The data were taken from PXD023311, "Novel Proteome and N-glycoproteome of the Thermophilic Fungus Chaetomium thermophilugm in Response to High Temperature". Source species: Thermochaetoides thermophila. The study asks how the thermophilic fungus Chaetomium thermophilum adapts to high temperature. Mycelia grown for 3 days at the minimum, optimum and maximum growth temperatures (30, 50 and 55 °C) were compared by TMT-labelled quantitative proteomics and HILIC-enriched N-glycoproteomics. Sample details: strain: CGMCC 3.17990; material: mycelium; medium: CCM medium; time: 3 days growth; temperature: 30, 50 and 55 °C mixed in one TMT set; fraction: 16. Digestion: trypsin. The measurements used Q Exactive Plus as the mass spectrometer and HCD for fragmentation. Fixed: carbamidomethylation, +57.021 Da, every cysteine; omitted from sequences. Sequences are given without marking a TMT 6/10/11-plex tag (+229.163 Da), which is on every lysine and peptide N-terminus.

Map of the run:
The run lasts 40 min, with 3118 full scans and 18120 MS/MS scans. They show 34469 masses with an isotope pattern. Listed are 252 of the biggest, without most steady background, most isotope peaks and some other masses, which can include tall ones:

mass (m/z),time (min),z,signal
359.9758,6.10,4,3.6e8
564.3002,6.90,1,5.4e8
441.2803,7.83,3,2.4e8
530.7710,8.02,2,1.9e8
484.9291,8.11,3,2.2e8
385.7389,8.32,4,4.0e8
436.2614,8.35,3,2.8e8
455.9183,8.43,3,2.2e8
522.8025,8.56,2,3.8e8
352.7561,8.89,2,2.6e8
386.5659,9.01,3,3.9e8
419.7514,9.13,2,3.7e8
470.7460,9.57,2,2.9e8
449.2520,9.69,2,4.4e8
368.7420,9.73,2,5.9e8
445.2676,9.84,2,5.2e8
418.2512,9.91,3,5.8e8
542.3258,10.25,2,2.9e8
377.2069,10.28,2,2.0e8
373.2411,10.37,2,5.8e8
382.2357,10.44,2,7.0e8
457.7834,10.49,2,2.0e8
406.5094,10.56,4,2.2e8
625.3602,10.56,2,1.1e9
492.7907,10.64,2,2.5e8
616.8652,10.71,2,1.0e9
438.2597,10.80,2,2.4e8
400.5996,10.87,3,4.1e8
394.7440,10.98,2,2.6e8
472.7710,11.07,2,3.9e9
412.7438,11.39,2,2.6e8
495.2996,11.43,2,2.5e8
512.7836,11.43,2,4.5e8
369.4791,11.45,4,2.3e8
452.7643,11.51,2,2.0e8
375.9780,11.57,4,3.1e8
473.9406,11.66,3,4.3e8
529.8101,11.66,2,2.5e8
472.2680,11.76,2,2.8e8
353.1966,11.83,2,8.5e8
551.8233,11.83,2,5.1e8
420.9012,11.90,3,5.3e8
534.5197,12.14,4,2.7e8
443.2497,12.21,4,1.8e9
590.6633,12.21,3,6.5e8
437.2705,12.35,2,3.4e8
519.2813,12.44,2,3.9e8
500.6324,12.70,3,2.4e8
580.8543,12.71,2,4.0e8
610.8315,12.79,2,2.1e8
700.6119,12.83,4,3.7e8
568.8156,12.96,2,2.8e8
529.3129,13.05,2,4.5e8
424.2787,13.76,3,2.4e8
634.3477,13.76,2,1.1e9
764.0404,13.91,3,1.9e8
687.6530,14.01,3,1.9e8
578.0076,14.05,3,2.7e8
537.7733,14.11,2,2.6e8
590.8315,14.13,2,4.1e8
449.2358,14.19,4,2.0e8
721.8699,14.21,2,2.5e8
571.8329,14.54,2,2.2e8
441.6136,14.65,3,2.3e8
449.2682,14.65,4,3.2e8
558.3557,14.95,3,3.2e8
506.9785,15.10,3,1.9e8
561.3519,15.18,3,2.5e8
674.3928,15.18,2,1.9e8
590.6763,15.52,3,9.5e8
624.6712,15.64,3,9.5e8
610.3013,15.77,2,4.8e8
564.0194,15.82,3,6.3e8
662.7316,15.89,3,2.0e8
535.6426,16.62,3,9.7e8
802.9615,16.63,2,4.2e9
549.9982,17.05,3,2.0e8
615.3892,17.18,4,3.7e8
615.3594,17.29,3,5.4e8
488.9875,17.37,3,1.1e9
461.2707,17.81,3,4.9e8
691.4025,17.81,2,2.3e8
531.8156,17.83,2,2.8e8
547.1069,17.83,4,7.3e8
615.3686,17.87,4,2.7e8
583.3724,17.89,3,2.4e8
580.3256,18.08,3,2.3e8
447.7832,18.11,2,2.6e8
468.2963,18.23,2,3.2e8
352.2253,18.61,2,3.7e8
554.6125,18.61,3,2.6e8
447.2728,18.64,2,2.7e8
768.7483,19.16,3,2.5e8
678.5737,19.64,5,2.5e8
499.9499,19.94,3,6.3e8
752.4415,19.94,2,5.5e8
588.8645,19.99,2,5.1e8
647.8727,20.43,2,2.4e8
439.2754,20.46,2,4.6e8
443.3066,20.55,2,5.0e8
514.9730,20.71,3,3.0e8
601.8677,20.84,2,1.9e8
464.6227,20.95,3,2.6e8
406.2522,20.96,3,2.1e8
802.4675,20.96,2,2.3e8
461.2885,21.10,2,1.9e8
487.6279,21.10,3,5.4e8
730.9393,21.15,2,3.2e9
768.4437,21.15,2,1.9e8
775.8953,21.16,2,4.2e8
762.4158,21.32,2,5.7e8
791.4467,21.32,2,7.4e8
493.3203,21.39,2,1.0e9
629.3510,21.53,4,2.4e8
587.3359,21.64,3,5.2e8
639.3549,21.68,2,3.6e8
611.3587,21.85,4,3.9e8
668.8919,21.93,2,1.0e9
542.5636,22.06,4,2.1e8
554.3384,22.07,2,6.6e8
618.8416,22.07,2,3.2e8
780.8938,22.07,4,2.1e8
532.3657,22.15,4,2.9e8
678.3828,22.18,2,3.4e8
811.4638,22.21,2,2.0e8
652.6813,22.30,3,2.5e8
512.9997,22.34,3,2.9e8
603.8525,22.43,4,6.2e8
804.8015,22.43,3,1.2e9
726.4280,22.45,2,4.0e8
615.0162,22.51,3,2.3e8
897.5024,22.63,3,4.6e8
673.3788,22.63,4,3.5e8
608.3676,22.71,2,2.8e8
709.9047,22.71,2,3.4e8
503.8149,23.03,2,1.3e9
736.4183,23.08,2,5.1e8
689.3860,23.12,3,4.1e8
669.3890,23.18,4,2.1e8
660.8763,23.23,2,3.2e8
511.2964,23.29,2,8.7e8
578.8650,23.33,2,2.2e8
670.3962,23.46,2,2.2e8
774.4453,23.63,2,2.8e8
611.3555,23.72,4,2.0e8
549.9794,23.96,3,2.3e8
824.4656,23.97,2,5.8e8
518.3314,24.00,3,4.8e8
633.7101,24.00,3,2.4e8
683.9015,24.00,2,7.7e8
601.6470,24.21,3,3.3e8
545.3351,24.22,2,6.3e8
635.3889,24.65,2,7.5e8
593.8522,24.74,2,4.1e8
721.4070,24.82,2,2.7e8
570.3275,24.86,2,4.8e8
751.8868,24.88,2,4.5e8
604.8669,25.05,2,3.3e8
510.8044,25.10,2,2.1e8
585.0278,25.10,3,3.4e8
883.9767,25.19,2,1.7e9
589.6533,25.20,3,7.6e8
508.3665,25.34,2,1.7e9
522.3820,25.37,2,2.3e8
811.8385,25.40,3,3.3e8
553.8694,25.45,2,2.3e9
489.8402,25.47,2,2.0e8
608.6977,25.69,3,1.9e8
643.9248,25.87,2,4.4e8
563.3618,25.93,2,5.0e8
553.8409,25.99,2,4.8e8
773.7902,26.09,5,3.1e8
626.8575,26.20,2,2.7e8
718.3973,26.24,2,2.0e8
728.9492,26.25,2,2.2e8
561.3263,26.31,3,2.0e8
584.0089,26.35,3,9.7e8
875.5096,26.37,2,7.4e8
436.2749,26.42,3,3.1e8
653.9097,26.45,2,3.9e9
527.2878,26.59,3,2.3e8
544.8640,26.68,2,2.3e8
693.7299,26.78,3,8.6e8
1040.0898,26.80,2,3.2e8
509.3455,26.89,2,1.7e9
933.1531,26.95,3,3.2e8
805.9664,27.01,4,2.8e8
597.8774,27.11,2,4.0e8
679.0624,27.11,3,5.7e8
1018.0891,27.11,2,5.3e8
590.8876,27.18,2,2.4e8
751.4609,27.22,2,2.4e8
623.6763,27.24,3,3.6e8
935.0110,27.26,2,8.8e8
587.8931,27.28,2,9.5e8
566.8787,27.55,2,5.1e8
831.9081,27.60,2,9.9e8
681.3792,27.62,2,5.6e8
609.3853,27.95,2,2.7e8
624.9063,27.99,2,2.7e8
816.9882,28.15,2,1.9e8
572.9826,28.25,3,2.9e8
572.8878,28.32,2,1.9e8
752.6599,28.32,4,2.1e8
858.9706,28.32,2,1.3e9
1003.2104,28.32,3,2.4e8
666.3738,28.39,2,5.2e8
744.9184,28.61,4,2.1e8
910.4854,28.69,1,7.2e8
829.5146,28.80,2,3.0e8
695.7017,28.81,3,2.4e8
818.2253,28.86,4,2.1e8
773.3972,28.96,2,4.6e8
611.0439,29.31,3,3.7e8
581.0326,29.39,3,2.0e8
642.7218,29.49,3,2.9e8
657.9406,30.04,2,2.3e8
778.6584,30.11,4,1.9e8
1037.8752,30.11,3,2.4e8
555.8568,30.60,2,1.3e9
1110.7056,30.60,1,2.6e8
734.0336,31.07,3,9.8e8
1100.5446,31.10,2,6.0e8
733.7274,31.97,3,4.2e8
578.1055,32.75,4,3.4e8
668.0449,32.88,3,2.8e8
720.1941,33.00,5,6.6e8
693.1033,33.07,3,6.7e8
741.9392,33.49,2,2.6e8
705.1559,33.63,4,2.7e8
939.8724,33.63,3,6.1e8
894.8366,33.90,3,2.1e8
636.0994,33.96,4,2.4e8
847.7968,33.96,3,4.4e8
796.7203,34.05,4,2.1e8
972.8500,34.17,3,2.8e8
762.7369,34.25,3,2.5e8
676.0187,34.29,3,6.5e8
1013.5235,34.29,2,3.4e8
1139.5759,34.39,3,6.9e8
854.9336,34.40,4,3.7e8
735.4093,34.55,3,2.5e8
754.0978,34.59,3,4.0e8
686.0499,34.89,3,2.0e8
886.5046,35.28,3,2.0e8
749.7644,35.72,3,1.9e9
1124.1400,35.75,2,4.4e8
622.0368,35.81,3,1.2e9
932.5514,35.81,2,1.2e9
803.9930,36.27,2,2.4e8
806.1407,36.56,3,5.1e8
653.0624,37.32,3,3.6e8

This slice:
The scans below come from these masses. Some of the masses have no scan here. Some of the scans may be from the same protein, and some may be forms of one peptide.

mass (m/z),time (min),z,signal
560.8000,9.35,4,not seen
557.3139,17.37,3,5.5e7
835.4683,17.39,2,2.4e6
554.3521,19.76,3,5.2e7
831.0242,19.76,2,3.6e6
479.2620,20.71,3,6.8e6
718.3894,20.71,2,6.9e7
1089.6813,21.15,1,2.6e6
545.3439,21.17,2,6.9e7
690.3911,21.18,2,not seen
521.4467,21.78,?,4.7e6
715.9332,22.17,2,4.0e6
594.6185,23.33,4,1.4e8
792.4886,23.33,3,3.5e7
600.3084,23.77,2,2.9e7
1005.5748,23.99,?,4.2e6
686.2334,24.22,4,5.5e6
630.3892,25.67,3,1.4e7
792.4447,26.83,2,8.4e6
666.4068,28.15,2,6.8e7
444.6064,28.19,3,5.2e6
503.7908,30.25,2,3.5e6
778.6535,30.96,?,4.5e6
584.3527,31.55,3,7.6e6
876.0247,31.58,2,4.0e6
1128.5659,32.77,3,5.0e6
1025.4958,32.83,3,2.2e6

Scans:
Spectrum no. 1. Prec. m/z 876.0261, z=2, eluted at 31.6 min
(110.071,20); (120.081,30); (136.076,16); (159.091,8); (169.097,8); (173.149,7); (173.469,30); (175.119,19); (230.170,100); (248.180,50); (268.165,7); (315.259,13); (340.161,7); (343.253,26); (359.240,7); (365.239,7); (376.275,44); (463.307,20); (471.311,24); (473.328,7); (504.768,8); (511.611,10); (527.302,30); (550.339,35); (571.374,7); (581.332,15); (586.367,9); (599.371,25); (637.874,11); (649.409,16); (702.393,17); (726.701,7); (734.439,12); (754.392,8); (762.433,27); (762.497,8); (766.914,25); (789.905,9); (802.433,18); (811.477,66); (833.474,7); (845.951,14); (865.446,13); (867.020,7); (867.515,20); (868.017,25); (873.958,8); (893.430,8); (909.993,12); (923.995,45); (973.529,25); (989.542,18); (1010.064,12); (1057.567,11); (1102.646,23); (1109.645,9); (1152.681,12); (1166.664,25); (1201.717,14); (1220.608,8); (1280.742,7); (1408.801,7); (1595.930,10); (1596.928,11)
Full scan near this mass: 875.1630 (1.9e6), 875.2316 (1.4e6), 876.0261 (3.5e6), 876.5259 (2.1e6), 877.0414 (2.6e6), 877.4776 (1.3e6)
Labelled peaks: imm. Y (136.076); tag ion (230.170); a(1) (315.259); b(1) (343.253); y(1) (376.275); y(2) (463.307); b(2) (471.311); y(3) (550.339); a(3) (571.374); b(3) (599.371); y(4) (649.409); a(4) (734.439); b(4) (762.433); y(5) (762.497); prec-H2O++ (867.020); prec-NH3++ (867.515); prec-NH3++ 13C (868.017); b(7) (1102.646); y(8) (1152.681); b(8) (1201.717); y(9) (1280.742); y(10) (1408.801)
Ranking:
1. LQQYINLVSSK, very high

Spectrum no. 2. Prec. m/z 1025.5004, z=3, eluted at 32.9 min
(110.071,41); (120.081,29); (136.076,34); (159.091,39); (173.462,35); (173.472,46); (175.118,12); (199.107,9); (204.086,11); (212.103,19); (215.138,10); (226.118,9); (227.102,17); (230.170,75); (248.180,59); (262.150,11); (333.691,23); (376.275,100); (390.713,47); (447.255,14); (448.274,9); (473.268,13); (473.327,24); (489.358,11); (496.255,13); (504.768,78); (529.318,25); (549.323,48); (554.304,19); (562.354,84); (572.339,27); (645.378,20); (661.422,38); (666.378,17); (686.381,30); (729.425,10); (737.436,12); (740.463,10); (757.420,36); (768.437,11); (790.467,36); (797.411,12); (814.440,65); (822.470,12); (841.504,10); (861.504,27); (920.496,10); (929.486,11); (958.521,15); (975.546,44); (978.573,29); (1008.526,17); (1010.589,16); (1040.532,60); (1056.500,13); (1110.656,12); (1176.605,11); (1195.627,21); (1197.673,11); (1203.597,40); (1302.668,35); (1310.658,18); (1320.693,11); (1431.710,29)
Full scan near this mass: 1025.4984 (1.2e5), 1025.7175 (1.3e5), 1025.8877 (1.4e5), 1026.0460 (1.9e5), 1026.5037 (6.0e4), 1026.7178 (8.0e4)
Labelled peaks: imm. Y (136.076); imm. W (159.091); internal PE-CO (199.107); internal AGP (226.118); internal PE (227.102); tag ion (230.170); y(1) (376.275); b(2) (473.268); y(2) (562.354); b(3) (572.339); y(3) (661.422); b(4) (686.381); a(5) (729.425); b(5) (757.420); y(4) (790.467); b(6)-NH3 (797.411); b(6) (814.440); y(5) (861.504); y(6)-NH3 (958.521); y(6) (975.546); b(8) (1040.532); y(8) (1195.627); b(9) (1203.597); b(10) (1302.668); y(9) (1310.658); b(11) (1431.710)
Ranking:
1. GWVNAGPEYVEWM[Oxidation]DGYNAEVWK, high

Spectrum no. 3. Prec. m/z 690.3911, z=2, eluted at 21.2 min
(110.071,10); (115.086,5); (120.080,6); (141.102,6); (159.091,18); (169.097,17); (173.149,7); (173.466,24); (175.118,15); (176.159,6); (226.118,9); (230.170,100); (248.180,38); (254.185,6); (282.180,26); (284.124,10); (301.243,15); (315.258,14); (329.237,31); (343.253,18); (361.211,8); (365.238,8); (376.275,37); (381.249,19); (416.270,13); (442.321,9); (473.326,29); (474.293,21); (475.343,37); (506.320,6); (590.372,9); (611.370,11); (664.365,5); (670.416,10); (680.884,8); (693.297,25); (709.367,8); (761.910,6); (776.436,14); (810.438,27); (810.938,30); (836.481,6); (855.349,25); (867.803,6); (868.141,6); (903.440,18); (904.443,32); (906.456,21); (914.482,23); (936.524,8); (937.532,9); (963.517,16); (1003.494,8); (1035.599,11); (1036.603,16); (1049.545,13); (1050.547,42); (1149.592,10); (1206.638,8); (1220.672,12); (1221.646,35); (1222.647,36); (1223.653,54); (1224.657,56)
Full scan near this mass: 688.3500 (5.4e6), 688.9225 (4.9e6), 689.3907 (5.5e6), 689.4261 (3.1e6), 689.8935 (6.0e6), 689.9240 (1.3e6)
Labelled peaks: imm. W (159.091); tag ion (230.170); a(1) (301.243); b(1) (329.237); y(1) (376.275); b(2) (416.270); y(2) (475.343); y(3) (590.372); prec-NH3++ (680.884); y(5) (776.436); b(6) (903.440); b(6) 13C (904.443); y(7) (1049.545); y(7) 13C (1050.547)
Ranking:
1. VSWGEDVK as its M+2 isotope, very high

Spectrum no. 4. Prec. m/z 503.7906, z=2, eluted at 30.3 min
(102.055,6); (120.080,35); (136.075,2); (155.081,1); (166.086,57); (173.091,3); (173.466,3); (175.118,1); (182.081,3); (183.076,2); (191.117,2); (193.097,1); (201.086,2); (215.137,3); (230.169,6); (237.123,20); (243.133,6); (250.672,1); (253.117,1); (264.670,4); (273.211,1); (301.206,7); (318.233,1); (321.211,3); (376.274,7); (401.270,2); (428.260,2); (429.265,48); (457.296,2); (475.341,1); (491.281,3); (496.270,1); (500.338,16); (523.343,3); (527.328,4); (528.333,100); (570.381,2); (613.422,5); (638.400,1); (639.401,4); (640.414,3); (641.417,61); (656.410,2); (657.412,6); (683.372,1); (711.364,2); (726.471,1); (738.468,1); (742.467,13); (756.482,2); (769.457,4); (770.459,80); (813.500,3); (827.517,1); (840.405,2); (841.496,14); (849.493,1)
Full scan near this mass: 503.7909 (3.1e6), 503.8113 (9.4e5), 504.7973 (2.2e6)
Labelled peaks: imm. E (102.055); imm. F (120.080); y(1) (166.086); internal EA-CO (173.091); internal EA-H2O (183.076); internal EA (201.086); internal LE-CO (215.137); tag ion (230.169); y(2) (237.123); internal LE (243.133); a(1) (273.211); b(1) (301.206); a(2) (401.270); b(2) (429.265); a(3) (500.338); b(3) (528.333); a(4) (613.422); b(4) (641.417); a(5) (742.467); b(5) (770.459); a(6) (813.500); b(6) (841.496)
Ranking:
1. AQVLEAF, high

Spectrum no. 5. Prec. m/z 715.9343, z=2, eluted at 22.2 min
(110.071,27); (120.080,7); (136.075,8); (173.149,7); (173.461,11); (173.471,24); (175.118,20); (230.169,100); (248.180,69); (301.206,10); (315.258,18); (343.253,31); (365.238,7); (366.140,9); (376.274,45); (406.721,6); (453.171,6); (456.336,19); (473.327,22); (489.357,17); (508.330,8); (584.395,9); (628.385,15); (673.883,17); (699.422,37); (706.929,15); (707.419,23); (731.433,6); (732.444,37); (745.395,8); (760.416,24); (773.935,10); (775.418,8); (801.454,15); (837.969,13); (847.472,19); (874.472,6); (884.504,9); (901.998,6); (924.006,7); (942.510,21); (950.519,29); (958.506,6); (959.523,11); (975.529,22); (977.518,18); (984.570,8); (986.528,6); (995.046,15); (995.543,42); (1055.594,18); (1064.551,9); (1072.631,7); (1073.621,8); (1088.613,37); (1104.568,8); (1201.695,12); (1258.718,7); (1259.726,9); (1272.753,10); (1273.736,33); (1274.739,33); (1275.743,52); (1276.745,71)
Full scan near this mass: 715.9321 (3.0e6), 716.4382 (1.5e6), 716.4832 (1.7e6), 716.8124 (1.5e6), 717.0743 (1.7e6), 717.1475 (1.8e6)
Labelled peaks: tag ion (230.169); a(1) (315.258); b(1) (343.253); y(1) (376.274); b(2) (456.336); y(2) (489.357); b(3) (584.395); b(4) (699.422); prec-H2O++ (706.929); prec-NH3++ (707.419); y(4) (732.444); y(5) (847.472); b(6) (942.510); y(6)-NH3 (958.506); y(6) (975.529); b(7) (1055.594); y(7) (1088.613)
Ranking:
1. LLQDNELK, very high

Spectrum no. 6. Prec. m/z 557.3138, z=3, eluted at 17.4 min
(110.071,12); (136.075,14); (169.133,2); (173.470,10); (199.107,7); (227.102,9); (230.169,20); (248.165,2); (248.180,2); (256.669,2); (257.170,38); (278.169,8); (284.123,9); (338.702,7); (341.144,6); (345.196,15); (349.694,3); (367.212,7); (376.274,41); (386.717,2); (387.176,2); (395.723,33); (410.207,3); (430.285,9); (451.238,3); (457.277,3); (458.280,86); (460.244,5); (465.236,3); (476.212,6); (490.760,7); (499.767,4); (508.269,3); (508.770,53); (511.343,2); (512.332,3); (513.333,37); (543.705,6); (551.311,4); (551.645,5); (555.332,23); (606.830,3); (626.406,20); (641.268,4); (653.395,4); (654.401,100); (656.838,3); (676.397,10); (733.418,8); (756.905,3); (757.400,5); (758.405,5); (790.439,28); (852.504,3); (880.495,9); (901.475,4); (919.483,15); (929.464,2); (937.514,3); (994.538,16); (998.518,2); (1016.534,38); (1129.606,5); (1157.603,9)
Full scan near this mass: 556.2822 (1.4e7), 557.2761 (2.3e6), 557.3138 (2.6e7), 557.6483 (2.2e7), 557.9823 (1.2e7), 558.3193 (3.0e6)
Labelled peaks: imm. H (110.071); imm. Y (136.075); internal PE-CO (199.107); internal PE (227.102); tag ion (230.169); y(2)++ (257.170); internal PEG (284.123); y(3)++ (338.702); internal PEGG (341.144); b(1) (345.196); y(4)++ (367.212); y(1) (376.274); y(5)++ (395.723); a(2) (430.285); y(6)-H2O++ (451.238); b(2) (458.280); y(6)++ (460.244); y(7)-H2O++ (499.767); y(7)++ (508.770); y(2) (513.333); prec-H2O+++ (551.311); prec-H2O+++ 13C (551.645); b(3) (555.332); y(9)++ (606.830); a(4) (626.406); internal PEGGYH (641.268); b(4) (654.401); y(3) (676.397); y(4) (733.418); y(5) (790.439); a(6) (852.504); b(6) (880.495); y(6)-H2O (901.475); y(6) (919.483); b(7) (937.514); b(8) (994.538); y(7)-H2O (998.518); y(7) (1016.534); a(9) (1129.606); b(9) (1157.603)
Ranking:
1. DIPVPEGGYHK, very high

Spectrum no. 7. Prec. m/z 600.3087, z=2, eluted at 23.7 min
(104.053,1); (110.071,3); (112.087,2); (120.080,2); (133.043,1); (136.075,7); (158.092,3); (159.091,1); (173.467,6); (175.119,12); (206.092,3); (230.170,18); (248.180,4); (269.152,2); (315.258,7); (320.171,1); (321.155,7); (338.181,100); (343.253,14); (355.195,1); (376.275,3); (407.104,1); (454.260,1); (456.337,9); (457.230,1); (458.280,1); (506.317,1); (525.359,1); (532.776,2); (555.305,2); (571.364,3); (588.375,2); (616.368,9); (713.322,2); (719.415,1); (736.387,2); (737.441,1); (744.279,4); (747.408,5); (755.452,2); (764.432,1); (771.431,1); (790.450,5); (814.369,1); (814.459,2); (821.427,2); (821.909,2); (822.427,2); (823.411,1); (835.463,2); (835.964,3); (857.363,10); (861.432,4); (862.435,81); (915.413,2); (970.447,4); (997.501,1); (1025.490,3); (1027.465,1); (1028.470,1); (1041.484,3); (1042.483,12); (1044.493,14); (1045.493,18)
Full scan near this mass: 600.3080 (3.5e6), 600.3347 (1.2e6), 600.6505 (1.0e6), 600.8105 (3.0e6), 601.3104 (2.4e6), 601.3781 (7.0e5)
Labelled peaks: imm. M (104.053); imm. R-NH3 (112.087); imm. C(cam) (133.043); imm. Y (136.075); y(1)-NH3 (158.092); y(1) (175.119); tag ion (230.170); a(1) (315.258); y(2)-H2O (320.171); y(2)-NH3 (321.155); y(2) (338.181); b(1) (343.253); internal CMD (407.104); b(2) (456.337); a(3) (588.375); b(3) (616.368); a(4) (719.415); y(5) (744.279); b(4) (747.408); y(6) (857.363); b(5) (862.435); a(6) (997.501); b(6) (1025.490)
Ranking:
1. ILCMDYR, very high

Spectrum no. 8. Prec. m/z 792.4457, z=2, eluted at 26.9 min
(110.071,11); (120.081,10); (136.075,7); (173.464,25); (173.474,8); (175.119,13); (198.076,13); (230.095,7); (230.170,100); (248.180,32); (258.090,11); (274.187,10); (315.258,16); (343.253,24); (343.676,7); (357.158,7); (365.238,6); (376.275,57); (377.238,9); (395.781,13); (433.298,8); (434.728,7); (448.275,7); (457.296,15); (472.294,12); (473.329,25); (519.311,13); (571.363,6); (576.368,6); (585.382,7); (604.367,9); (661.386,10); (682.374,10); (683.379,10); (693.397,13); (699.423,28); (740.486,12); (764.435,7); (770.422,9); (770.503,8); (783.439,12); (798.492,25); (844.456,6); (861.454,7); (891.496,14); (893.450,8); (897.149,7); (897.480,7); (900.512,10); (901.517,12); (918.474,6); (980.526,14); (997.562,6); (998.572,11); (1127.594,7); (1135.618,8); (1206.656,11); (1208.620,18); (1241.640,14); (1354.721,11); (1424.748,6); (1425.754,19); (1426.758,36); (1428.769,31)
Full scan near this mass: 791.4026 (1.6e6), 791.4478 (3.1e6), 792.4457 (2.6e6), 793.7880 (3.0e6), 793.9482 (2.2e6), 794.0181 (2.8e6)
Labelled peaks: imm. F (120.081); tag ion (230.170); a(1) (315.258); b(1) (343.253); y(1) (376.275); b(2) (457.296); a(3) (576.368); b(3) (604.367); b(4) (661.386); y(4) (693.397); prec-H2O++ (783.439); b(6) (891.496); y(7) (980.526); y(8) (1127.594); b(9) (1208.620); y(9) (1241.640)
Ranking:
1. LNFGMVTTDK, very high

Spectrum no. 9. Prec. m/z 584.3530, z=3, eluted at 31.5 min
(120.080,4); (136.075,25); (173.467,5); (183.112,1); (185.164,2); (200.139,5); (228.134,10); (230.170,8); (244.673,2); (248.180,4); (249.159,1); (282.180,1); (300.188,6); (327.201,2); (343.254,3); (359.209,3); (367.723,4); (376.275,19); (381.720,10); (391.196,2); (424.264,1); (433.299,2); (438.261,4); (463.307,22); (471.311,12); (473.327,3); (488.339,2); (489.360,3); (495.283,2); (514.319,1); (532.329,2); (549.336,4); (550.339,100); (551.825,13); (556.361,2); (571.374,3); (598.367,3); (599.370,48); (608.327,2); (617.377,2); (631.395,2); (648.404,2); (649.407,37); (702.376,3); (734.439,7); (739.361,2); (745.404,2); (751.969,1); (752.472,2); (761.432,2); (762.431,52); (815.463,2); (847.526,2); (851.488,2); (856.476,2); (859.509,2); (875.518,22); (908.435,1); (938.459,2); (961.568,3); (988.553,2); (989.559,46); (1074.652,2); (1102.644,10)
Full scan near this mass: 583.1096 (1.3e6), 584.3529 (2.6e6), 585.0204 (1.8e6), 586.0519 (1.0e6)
The same neutral mass as scan 1, at another charge and at about the same time. Shared peaks include that scan's b(2), b(3), b(4), b(7), y(1), y(2), y(3) and y(4).
Labelled peaks: imm. Y (136.075); internal IN-CO (200.139); internal IN (228.134); tag ion (230.170); internal LVS-H2O (282.180); internal LVS (300.188); internal NLV (327.201); b(1) (343.254); y(1) (376.275); internal YIN (391.196); y(2) (463.307); b(2) (471.311); y(3)-H2O (532.329); y(3) (550.339); a(3) (571.374); b(3) (599.370); y(4)-H2O (631.395); y(4) (649.407); a(4) (734.439); b(4)-NH3 (745.404); b(4) (762.431); a(5) (847.526); y(6)-NH3 (859.509); b(5) (875.518); a(6) (961.568); b(6) (989.559); a(7) (1074.652); b(7) (1102.644)
Ranking:
1. LQQYINLVSSK, very high

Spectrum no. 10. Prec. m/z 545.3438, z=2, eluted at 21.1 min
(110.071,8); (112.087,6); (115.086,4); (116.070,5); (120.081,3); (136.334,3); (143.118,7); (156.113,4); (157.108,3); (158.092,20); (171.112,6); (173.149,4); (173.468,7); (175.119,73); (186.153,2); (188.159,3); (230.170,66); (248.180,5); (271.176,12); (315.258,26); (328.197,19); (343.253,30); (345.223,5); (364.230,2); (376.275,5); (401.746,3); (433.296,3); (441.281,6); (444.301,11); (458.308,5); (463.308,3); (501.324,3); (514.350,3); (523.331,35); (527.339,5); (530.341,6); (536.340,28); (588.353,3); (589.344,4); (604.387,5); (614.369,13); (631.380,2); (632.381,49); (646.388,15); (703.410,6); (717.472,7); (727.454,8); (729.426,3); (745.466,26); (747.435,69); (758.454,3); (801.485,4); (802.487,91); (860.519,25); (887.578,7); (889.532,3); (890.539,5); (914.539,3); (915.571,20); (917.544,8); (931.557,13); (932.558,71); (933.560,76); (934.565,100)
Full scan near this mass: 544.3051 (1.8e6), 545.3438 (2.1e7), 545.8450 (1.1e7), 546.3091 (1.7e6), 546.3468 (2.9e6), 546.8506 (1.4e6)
Labelled peaks: imm. R-NH3 (112.087); internal LG-CO (143.118); y(1)-H2O (157.108); y(1)-NH3 (158.092); internal LG (171.112); y(1) (175.119); tag ion (230.170); y(2)-NH3 (271.176); a(1) (315.258); y(3)-NH3 (328.197); b(1) (343.253); y(3) (345.223); y(4)-NH3 (441.281); b(2) (444.301); y(4) (458.308); b(3)-H2O (527.339); prec-H2O++ (536.340); a(4) (604.387); b(4)-H2O (614.369); b(4) (632.381); y(6) (646.388); a(5) (717.472); b(5)-H2O (727.454); y(7)-H2O (729.426); b(5) (745.466); y(7) (747.435); b(6) (802.487); a(7) (887.578); b(7) (915.571)
Ranking:
1. ITTSLGLR, very high

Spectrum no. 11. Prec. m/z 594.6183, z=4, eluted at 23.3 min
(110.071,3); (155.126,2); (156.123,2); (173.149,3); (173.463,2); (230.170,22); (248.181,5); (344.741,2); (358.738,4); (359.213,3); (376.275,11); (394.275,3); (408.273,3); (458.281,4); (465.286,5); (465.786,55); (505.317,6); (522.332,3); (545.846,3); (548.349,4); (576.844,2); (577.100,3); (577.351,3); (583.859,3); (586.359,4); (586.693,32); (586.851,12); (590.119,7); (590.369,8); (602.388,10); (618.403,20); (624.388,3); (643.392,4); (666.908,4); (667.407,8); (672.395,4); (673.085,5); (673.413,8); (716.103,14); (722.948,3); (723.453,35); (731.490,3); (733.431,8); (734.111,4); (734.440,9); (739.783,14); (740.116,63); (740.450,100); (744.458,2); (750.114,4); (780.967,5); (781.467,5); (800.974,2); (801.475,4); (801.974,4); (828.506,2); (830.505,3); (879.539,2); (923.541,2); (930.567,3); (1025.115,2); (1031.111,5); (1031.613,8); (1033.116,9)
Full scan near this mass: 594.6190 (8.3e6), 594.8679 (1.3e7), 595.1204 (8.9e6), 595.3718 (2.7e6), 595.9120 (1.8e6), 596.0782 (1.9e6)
Labelled peaks: tag ion (230.170); b(2)++ (358.738); b(1) (359.213); y(1) (376.275); b(3)++ (408.273); b(4)++ (465.786); y(2) (505.317); b(5)++ (522.332); y(5)++ (545.846); b(8)+++ (548.349); b(9)+++ (586.693); b(6)++ (586.851); prec-H2O++++ (590.119); prec-NH3++++ (590.369); y(6)++ (602.388); y(3) (618.403); b(10)+++ (624.388); b(7)++ (643.392); y(7)++ (666.908); b(11)+++ (667.407); y(11)+++ (673.085); y(8)++ (723.453); y(4) (733.431); y(9)++ (780.967); y(9)++ 13C (781.467); y(10)++ (830.505); b(9)++ (879.539); b(4) (930.567)
Ranking:
1. EKVDLELKDLEK, very high

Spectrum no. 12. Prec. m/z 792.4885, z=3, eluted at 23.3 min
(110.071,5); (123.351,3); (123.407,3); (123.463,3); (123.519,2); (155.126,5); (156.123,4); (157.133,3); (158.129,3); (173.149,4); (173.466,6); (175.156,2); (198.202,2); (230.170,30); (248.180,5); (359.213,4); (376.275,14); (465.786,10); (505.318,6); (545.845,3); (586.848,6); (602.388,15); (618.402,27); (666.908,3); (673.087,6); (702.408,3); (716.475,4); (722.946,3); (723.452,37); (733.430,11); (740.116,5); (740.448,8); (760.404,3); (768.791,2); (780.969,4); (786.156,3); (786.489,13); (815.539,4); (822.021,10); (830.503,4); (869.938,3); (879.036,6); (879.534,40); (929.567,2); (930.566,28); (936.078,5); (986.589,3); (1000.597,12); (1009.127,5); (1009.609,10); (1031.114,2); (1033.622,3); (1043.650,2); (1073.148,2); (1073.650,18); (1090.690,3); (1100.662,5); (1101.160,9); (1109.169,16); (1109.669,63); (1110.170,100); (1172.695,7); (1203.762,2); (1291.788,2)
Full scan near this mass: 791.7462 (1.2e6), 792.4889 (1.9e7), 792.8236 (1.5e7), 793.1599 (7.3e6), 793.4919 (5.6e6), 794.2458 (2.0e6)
The same neutral mass as scan 11, in a different charge state and at about the same time. The peaks in common include that scan's y(4), y(5)++, y(6)++, y(7)++, y(8)++, y(9)++, y(10)++ and y(11)+++.
Labelled peaks: tag ion (230.170); b(1) (359.213); y(1) (376.275); b(4)++ (465.786); y(2) (505.318); y(5)++ (545.845); b(6)++ (586.848); y(6)++ (602.388); y(3) (618.402); y(7)++ (666.908); y(11)+++ (673.087); b(2) (716.475); y(8)++ (723.452); y(4) (733.430); y(9)++ (780.969); prec-H2O+++ (786.489); b(3) (815.539); b(8)++ (822.021); y(10)++ (830.503); b(9)++ (879.534); b(4) (930.566); b(10)++ (936.078); b(11)++ (1000.597); y(11)++ (1009.127); b(5) (1043.650); y(5)-NH3 (1073.650); y(5) (1090.690); b(6) (1172.695); y(6) (1203.762)
Ranking:
1. EKVDLELKDLEK, very high

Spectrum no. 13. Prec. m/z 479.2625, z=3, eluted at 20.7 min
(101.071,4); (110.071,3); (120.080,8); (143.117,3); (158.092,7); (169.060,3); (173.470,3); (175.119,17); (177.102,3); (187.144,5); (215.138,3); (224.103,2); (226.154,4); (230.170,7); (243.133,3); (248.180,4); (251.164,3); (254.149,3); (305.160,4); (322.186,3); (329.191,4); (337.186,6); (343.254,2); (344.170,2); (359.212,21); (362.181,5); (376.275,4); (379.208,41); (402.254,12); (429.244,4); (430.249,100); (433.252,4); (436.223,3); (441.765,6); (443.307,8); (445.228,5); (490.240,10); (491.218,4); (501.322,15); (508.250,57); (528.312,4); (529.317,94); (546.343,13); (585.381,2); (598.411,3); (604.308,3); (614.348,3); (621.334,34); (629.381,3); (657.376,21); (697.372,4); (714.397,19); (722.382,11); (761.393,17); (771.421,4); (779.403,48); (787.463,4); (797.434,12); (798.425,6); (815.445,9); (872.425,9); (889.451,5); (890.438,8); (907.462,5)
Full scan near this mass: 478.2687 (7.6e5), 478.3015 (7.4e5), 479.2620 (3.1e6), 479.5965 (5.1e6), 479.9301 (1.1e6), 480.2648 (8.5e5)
Labelled peaks: imm. Q (101.071); imm. F (120.080); y(1)-NH3 (158.092); y(1) (175.119); internal TL-CO (187.144); internal TL (215.138); tag ion (230.170); internal LE (243.133); y(2)-NH3 (305.160); y(2) (322.186); b(1) (359.212); y(3)-NH3 (362.181); y(3) (379.208); a(2) (402.254); b(2) (430.249); y(8)-H2O++ (445.228); y(4)-H2O (490.240); a(3) (501.322); y(4) (508.250); b(3) (529.317); y(5)-NH3 (604.308); y(5) (621.334); a(4) (629.381); b(4) (657.376); b(5)-NH3 (697.372); b(5) (714.397); y(6) (722.382); y(7)-H2O (761.393); y(7) (779.403); b(6)-H2O (797.434); b(6)-NH3 (798.425); b(6) (815.445); y(8)-H2O (889.451); y(8)-NH3 (890.438); y(8) (907.462)
Ranking:
1. EAVQGTLEGFR, very high

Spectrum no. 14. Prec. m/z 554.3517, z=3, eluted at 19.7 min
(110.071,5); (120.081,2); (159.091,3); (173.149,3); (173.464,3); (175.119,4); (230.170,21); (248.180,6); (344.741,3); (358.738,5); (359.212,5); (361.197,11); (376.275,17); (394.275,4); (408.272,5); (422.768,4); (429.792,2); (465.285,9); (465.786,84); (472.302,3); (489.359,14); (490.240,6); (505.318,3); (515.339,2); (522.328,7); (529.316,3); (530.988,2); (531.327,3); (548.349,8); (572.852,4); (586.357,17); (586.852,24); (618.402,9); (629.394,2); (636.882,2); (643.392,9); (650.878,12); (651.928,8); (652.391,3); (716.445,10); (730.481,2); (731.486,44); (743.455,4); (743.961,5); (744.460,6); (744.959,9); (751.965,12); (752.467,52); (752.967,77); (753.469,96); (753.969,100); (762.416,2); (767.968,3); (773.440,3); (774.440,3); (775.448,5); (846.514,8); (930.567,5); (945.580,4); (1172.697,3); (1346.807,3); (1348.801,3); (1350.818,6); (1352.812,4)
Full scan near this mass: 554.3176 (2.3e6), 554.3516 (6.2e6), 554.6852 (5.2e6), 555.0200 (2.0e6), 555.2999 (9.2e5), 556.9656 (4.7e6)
Against scan 12, the neutral mass is about 714.41 Da lighter. Shared peaks include that scan's b(1), b(4), b(4)++, b(6), b(6)++ and y(1). Shifted by that mass, divided by the ion's charge: that scan's b(9)++ to 522.328 (b(5)++ here), b(11)++ to 643.392 (b(7)++ here), y(6) to 489.359 (y(2) here), y(11)++ to 651.928 (y(7)++ here).
Labelled peaks: tag ion (230.170); b(2)++ (358.738); b(1) (359.212); y(1) (376.275); b(3)++ (408.272); b(4)++ (465.786); y(2) (489.359); b(5)++ (522.328); prec-H2O+++ (548.349); b(6)++ (586.852); y(3) (618.402); b(7)++ (643.392); y(7)++ (651.928); y(4) (731.486); y(5) (846.514); b(4) (930.567); y(6) (945.580); b(6) (1172.697)
Ranking:
1. EKVDLELK, very high

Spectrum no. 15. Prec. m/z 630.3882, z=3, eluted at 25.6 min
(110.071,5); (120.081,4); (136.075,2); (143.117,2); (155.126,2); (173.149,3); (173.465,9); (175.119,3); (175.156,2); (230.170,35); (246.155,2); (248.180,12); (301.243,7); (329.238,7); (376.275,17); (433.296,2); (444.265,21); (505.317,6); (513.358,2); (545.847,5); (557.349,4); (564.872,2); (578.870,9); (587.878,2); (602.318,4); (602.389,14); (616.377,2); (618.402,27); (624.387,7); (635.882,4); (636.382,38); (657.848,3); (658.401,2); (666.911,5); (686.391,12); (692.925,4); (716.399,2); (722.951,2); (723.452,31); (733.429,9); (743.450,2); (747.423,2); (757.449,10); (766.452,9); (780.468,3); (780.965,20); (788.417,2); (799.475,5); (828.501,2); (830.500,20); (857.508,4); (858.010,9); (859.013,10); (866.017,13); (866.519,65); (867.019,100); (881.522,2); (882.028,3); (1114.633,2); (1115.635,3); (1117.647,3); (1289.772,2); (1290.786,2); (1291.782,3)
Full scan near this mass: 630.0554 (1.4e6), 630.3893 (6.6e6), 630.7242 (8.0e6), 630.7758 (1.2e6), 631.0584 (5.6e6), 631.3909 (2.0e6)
Relative to scan 12, this peptide measures about 486.30 Da lighter. The peaks in common include scan 12's y(2), y(3), y(4), y(5)++, y(6)++, y(7)++, y(8)++ and y(9)++. Moved by the same mass, divided by the ion's charge: that scan's b(3) to 329.238 (b(1) here), b(4) to 444.265 (b(2) here), b(5) to 557.349 (b(3) here), b(6) to 686.391 (b(4) here), b(8)++ to 578.870 (b(6)++ here).
Labelled peaks: tag ion (230.170); a(1) (301.243); b(1) (329.238); y(1) (376.275); b(2) (444.265); y(2) (505.317); y(5)++ (545.847); b(3) (557.349); b(6)++ (578.870); y(6)++ (602.389); y(3) (618.402); prec-H2O+++ (624.387); b(7)++ (636.382); y(7)-NH3++ (658.401); y(7)++ (666.911); b(4) (686.391); b(8)++ (692.925); y(4)-NH3 (716.399); y(8)++ (723.452); y(4) (733.429); b(9)++ (757.449); y(9)++ (780.965); b(5) (799.475)
Ranking:
1. VDLELKDLEK, very high

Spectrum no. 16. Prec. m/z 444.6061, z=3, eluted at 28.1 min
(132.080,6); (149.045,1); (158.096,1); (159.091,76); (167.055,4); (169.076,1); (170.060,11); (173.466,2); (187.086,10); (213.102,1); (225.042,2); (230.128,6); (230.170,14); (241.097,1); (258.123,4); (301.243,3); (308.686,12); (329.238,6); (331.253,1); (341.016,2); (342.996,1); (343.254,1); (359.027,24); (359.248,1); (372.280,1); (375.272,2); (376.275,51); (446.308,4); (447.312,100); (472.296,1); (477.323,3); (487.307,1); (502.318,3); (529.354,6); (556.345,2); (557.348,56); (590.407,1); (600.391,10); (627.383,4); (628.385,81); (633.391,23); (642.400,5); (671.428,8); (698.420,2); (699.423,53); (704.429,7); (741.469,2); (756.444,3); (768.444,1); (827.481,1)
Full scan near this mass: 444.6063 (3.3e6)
Labelled peaks: imm. W (159.091); internal AW-CO (230.128); tag ion (230.170); internal AW (258.123); a(1) (301.243); y(3)-NH3++ (308.686); b(1) (329.238); y(1)-NH3 (359.248); y(1) (376.275); y(2) (447.312); a(3) (529.354); b(3) (557.348); a(4) (600.391); b(4) (628.385); y(3) (633.391); a(5) (671.428); b(5) (699.423); y(4) (704.429)
Ranking:
1. VDLAAWAK, very high

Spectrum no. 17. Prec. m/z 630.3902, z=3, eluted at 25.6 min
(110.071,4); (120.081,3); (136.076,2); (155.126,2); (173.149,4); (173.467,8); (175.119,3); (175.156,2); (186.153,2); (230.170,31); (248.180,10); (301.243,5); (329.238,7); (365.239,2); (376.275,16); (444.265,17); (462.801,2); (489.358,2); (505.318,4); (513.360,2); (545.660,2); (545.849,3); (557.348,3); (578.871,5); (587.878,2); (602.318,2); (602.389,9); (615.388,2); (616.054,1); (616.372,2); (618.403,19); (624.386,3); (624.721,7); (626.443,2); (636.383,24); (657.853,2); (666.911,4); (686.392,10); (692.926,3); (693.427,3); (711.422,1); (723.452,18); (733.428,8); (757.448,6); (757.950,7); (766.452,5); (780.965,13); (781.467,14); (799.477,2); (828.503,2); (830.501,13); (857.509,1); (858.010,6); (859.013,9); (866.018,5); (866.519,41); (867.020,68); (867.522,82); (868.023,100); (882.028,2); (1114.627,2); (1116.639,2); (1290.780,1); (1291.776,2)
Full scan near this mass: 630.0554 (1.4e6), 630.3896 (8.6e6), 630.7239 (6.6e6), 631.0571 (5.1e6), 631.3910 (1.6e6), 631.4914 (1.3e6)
The same precursor as scan 15 and at about the same time. The peaks in common include that scan's y(2), y(3), y(4), y(5)++, y(6)++, y(7)++, y(8)++ and y(9)++.
Labelled peaks: tag ion (230.170); a(1) (301.243); b(1) (329.238); y(1) (376.275); b(2) (444.265); y(2) (505.318); y(5)++ (545.849); b(3) (557.348); b(6)++ (578.871); y(6)++ (602.389); y(3) (618.403); prec-H2O+++ (624.386); prec-H2O+++ 13C (624.721); b(7)++ (636.383); y(7)++ (666.911); b(4) (686.392); b(8)++ (692.926); b(8)++ 13C (693.427); y(8)++ (723.452); y(4) (733.428); b(9)++ (757.448); b(9)++ 13C (757.950); y(9)++ (780.965); b(5)-H2O (781.467); b(5) (799.477)
Ranking:
1. VDLELKDLEK, very high

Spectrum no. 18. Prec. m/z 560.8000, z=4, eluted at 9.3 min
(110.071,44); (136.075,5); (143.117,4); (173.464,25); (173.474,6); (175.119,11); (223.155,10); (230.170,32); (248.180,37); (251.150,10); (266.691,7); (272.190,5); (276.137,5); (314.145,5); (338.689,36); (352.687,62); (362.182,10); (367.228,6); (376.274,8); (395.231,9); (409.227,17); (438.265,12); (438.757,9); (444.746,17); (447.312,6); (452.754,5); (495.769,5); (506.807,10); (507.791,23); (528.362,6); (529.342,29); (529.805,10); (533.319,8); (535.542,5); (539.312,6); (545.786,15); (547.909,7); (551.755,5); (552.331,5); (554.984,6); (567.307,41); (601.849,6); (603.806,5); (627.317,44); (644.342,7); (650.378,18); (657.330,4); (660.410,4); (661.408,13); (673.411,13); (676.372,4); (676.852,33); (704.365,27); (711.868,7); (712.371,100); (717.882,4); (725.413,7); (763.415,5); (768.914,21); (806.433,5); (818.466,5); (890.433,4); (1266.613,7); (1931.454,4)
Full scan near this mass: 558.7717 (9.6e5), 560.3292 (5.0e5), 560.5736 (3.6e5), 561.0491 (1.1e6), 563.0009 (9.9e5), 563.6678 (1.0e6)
Labelled peaks: imm. H (110.071); imm. Y (136.075); y(1) (175.119); internal HI-CO (223.155); tag ion (230.170); internal HI (251.150); y(2)++ (266.691); b(4)++ (352.687); b(1) (367.228); b(5)++ (409.227); b(2) (438.265); b(6)++ (444.746); y(5)++ (452.754); a(3) (539.312); y(7)++ (545.786); b(3) (567.307); y(8)++ (627.317); a(4) (676.372); y(9)++ (676.852); b(4) (704.365); y(10)++ (712.371); y(11)++ (768.914)
Ranking:
1. HAEHIAVYGEENEKR, very high

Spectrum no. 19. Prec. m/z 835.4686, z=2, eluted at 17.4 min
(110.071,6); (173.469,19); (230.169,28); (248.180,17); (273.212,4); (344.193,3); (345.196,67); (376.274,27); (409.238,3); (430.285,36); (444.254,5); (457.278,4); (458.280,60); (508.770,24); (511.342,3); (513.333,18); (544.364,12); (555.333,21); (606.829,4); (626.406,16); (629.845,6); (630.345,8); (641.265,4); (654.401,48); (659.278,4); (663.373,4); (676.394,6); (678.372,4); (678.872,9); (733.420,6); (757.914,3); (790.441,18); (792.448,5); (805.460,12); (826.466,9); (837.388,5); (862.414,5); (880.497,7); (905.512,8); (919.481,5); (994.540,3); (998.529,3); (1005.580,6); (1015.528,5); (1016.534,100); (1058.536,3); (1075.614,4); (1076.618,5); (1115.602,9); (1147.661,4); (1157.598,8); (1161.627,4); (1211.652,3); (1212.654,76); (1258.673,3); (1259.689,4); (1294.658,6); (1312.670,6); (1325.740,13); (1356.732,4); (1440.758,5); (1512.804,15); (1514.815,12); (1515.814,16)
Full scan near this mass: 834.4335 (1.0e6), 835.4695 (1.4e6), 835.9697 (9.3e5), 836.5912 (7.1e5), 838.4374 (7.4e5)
The same neutral mass as scan 6, in a different charge state and at about the same time. Recurring here: scan 6's y(2), y(3), y(4), y(5), y(6), y(7), y(7)++ and y(9)++.
Labelled peaks: imm. H (110.071); tag ion (230.169); b(1) (345.196); y(1) (376.274); a(2) (430.285); b(2) (458.280); y(7)++ (508.770); y(2) (513.333); b(3) (555.333); y(9)++ (606.829); a(4) (626.406); internal PEGGYH (641.265); b(4) (654.401); y(10)++ (663.373); y(3) (676.394); y(4) (733.420); y(5) (790.441); prec-H2O++ (826.466); b(6) (880.497); y(6) (919.481); b(8) (994.540); y(7)-H2O (998.529); y(7) (1016.534); y(8) (1115.602); b(9) (1157.598); y(9) (1212.654); b(10) (1294.658); y(10) (1325.740)
Ranking:
1. DIPVPEGGYHK, very high

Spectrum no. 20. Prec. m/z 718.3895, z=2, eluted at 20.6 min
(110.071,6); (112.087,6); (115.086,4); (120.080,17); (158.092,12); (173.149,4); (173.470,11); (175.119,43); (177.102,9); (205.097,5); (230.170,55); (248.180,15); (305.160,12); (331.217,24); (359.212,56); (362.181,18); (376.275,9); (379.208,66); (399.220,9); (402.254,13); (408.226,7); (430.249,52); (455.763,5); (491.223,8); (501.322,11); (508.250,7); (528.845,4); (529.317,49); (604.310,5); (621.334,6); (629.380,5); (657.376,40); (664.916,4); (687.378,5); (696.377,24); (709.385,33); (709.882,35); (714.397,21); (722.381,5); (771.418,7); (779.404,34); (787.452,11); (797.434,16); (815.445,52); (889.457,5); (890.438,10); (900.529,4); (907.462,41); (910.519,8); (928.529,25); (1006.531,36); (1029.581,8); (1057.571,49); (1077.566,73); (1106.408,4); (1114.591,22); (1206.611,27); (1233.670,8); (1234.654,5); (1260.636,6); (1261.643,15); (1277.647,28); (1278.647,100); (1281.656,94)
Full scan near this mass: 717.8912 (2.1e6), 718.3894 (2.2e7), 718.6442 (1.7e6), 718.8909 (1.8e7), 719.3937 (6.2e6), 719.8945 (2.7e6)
The same neutral mass as scan 13, in a different charge state and at about the same time. Shared peaks include scan 13's b(6), y(1), y(3), y(4), y(5), y(6), y(7) and y(8).
Labelled peaks: imm. R-NH3 (112.087); imm. F (120.080); y(1)-NH3 (158.092); y(1) (175.119); internal GF-CO (177.102); internal GF (205.097); tag ion (230.170); y(2)-NH3 (305.160); a(1) (331.217); b(1) (359.212); y(3)-NH3 (362.181); y(3) (379.208); a(2) (402.254); b(2) (430.249); y(4)-NH3 (491.223); a(3) (501.322); y(4) (508.250); b(3) (529.317); y(5)-NH3 (604.310); y(5) (621.334); a(4) (629.380); b(4) (657.376); prec-H2O++ (709.385); prec-NH3++ (709.882); b(5) (714.397); y(6) (722.381); y(7) (779.404); a(6) (787.452); b(6)-H2O (797.434); b(6) (815.445); y(8)-H2O (889.457); y(8)-NH3 (890.438); a(7) (900.529); y(8) (907.462); b(7)-H2O (910.519); b(7) (928.529); y(9) (1006.531); a(8) (1029.581); b(8) (1057.571); y(10) (1077.566); b(9) (1114.591)
Ranking:
1. EAVQGTLEGFR, very high

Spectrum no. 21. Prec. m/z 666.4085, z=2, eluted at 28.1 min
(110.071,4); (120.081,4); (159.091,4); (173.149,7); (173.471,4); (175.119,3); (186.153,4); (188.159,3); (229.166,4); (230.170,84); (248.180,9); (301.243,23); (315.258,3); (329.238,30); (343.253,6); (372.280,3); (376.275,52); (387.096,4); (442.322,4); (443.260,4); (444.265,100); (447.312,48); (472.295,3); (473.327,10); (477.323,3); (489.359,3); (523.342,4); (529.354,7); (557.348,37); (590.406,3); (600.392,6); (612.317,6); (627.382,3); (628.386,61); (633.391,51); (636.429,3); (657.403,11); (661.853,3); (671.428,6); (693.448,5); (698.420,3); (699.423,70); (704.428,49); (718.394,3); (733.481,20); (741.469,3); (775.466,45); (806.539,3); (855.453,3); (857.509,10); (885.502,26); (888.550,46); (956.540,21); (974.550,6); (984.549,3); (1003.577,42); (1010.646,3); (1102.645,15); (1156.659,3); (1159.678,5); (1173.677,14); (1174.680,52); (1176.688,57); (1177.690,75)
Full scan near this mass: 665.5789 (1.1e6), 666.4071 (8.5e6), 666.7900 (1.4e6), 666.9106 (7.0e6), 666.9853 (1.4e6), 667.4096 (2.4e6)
Same neutral mass as scan 16, at another charge and at about the same time. Shared peaks include scan 16's b(1), b(3), b(4), b(5), y(1), y(2), y(3) and y(4).
Labelled peaks: imm. W (159.091); tag ion (230.170); a(1) (301.243); b(1) (329.238); y(1) (376.275); b(2) (444.265); y(2) (447.312); a(3) (529.354); b(3) (557.348); a(4) (600.392); b(4) (628.386); y(3) (633.391); prec-H2O++ (657.403); a(5) (671.428); b(5) (699.423); y(4) (704.428); y(5) (775.466); a(6) (857.509); b(6) (885.502); y(6) (888.550); b(7) (956.540); y(7) (1003.577)
Ranking:
1. VDLAAWAK, very high

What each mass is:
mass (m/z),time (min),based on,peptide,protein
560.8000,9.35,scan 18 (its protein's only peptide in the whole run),HAEHIAVYGEENEKR,Glutamine synthetase (G0RZQ2) (rests on one peptide)
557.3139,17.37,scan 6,DIPVPEGGYHK,sphingolipid C(9)-methyltransferase (G0SFN1)
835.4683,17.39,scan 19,DIPVPEGGYHK,sphingolipid C(9)-methyltransferase (G0SFN1)
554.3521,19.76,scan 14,EKVDLELK,"ATP synthase subunit d, mitochondrial (G0S1Q8)"
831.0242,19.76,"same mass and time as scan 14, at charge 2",EKVDLELK,"ATP synthase subunit d, mitochondrial (G0S1Q8)"
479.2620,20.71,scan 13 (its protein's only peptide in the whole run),EAVQGTLEGFR,enoyl-[acyl-carrier-protein] reductase (G0S1D9) (rests on one peptide)
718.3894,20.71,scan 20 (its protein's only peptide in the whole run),EAVQGTLEGFR,enoyl-[acyl-carrier-protein] reductase (G0S1D9) (rests on one peptide)
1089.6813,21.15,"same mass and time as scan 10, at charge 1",ITTSLGLR,"ATP synthase subunit d, mitochondrial (G0S1Q8)"
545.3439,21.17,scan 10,ITTSLGLR,"ATP synthase subunit d, mitochondrial (G0S1Q8)"
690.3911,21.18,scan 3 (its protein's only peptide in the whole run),VSWGEDVK as its M+2 isotope,LEM-like domain-containing protein (G0SET8) (rests on one peptide)
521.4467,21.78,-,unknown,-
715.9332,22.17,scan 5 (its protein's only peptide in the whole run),LLQDNELK,Putative pre-mRNA splicing protein (G0RZ02) (rests on one peptide)
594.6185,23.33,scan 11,EKVDLELKDLEK,"ATP synthase subunit d, mitochondrial (G0S1Q8)"
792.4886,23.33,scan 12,EKVDLELKDLEK,"ATP synthase subunit d, mitochondrial (G0S1Q8)"
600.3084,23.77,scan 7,ILCMDYR,sphingolipid C(9)-methyltransferase (G0SFN1)
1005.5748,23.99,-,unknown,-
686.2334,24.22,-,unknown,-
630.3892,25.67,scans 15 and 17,VDLELKDLEK,"ATP synthase subunit d, mitochondrial (G0S1Q8)"
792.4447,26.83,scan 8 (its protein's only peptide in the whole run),LNFGMVTTDK,Ribose-phosphate pyrophosphokinase 1 (G0S554) (rests on one peptide)
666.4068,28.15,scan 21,VDLAAWAK,sphingolipid C(9)-methyltransferase (G0SFN1)
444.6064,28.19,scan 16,VDLAAWAK,sphingolipid C(9)-methyltransferase (G0SFN1)
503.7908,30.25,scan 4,AQVLEAF,NUP145
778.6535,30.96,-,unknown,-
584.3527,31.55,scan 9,LQQYINLVSSK,NUP145
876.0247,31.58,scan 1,LQQYINLVSSK,NUP145
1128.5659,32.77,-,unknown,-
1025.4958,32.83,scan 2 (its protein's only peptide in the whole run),GWVNAGPEYVEWM[Oxidation]DGYNAEVWK,Rhodanese-like domain-containing protein (G0SEK7) (rests on one peptide)

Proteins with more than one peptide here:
- Scans 1, 4 and 9: 2 peptides of Nucleoporin NUP145 (NUP145, G0SAK3, Chaetomium thermophilum). These scans cover residues 1308-1318 and 1787-1793 of its 1793 residues.
- Scans 6, 7, 16, 19 and 21: 3 peptides of sphingolipid C(9)-methyltransferase (CTHT_0071450, G0SFN1, Chaetomium thermophilum). These scans cover residues 315-332 and 508-515 of its 527 residues.
- Scans 10, 11, 12, 14, 15 and 17: 4 peptides of ATP synthase subunit d, mitochondrial (CTHT_0014470, G0S1Q8, Chaetomium thermophilum). These scans cover residues 15-22 and 108-119 of its 173 residues.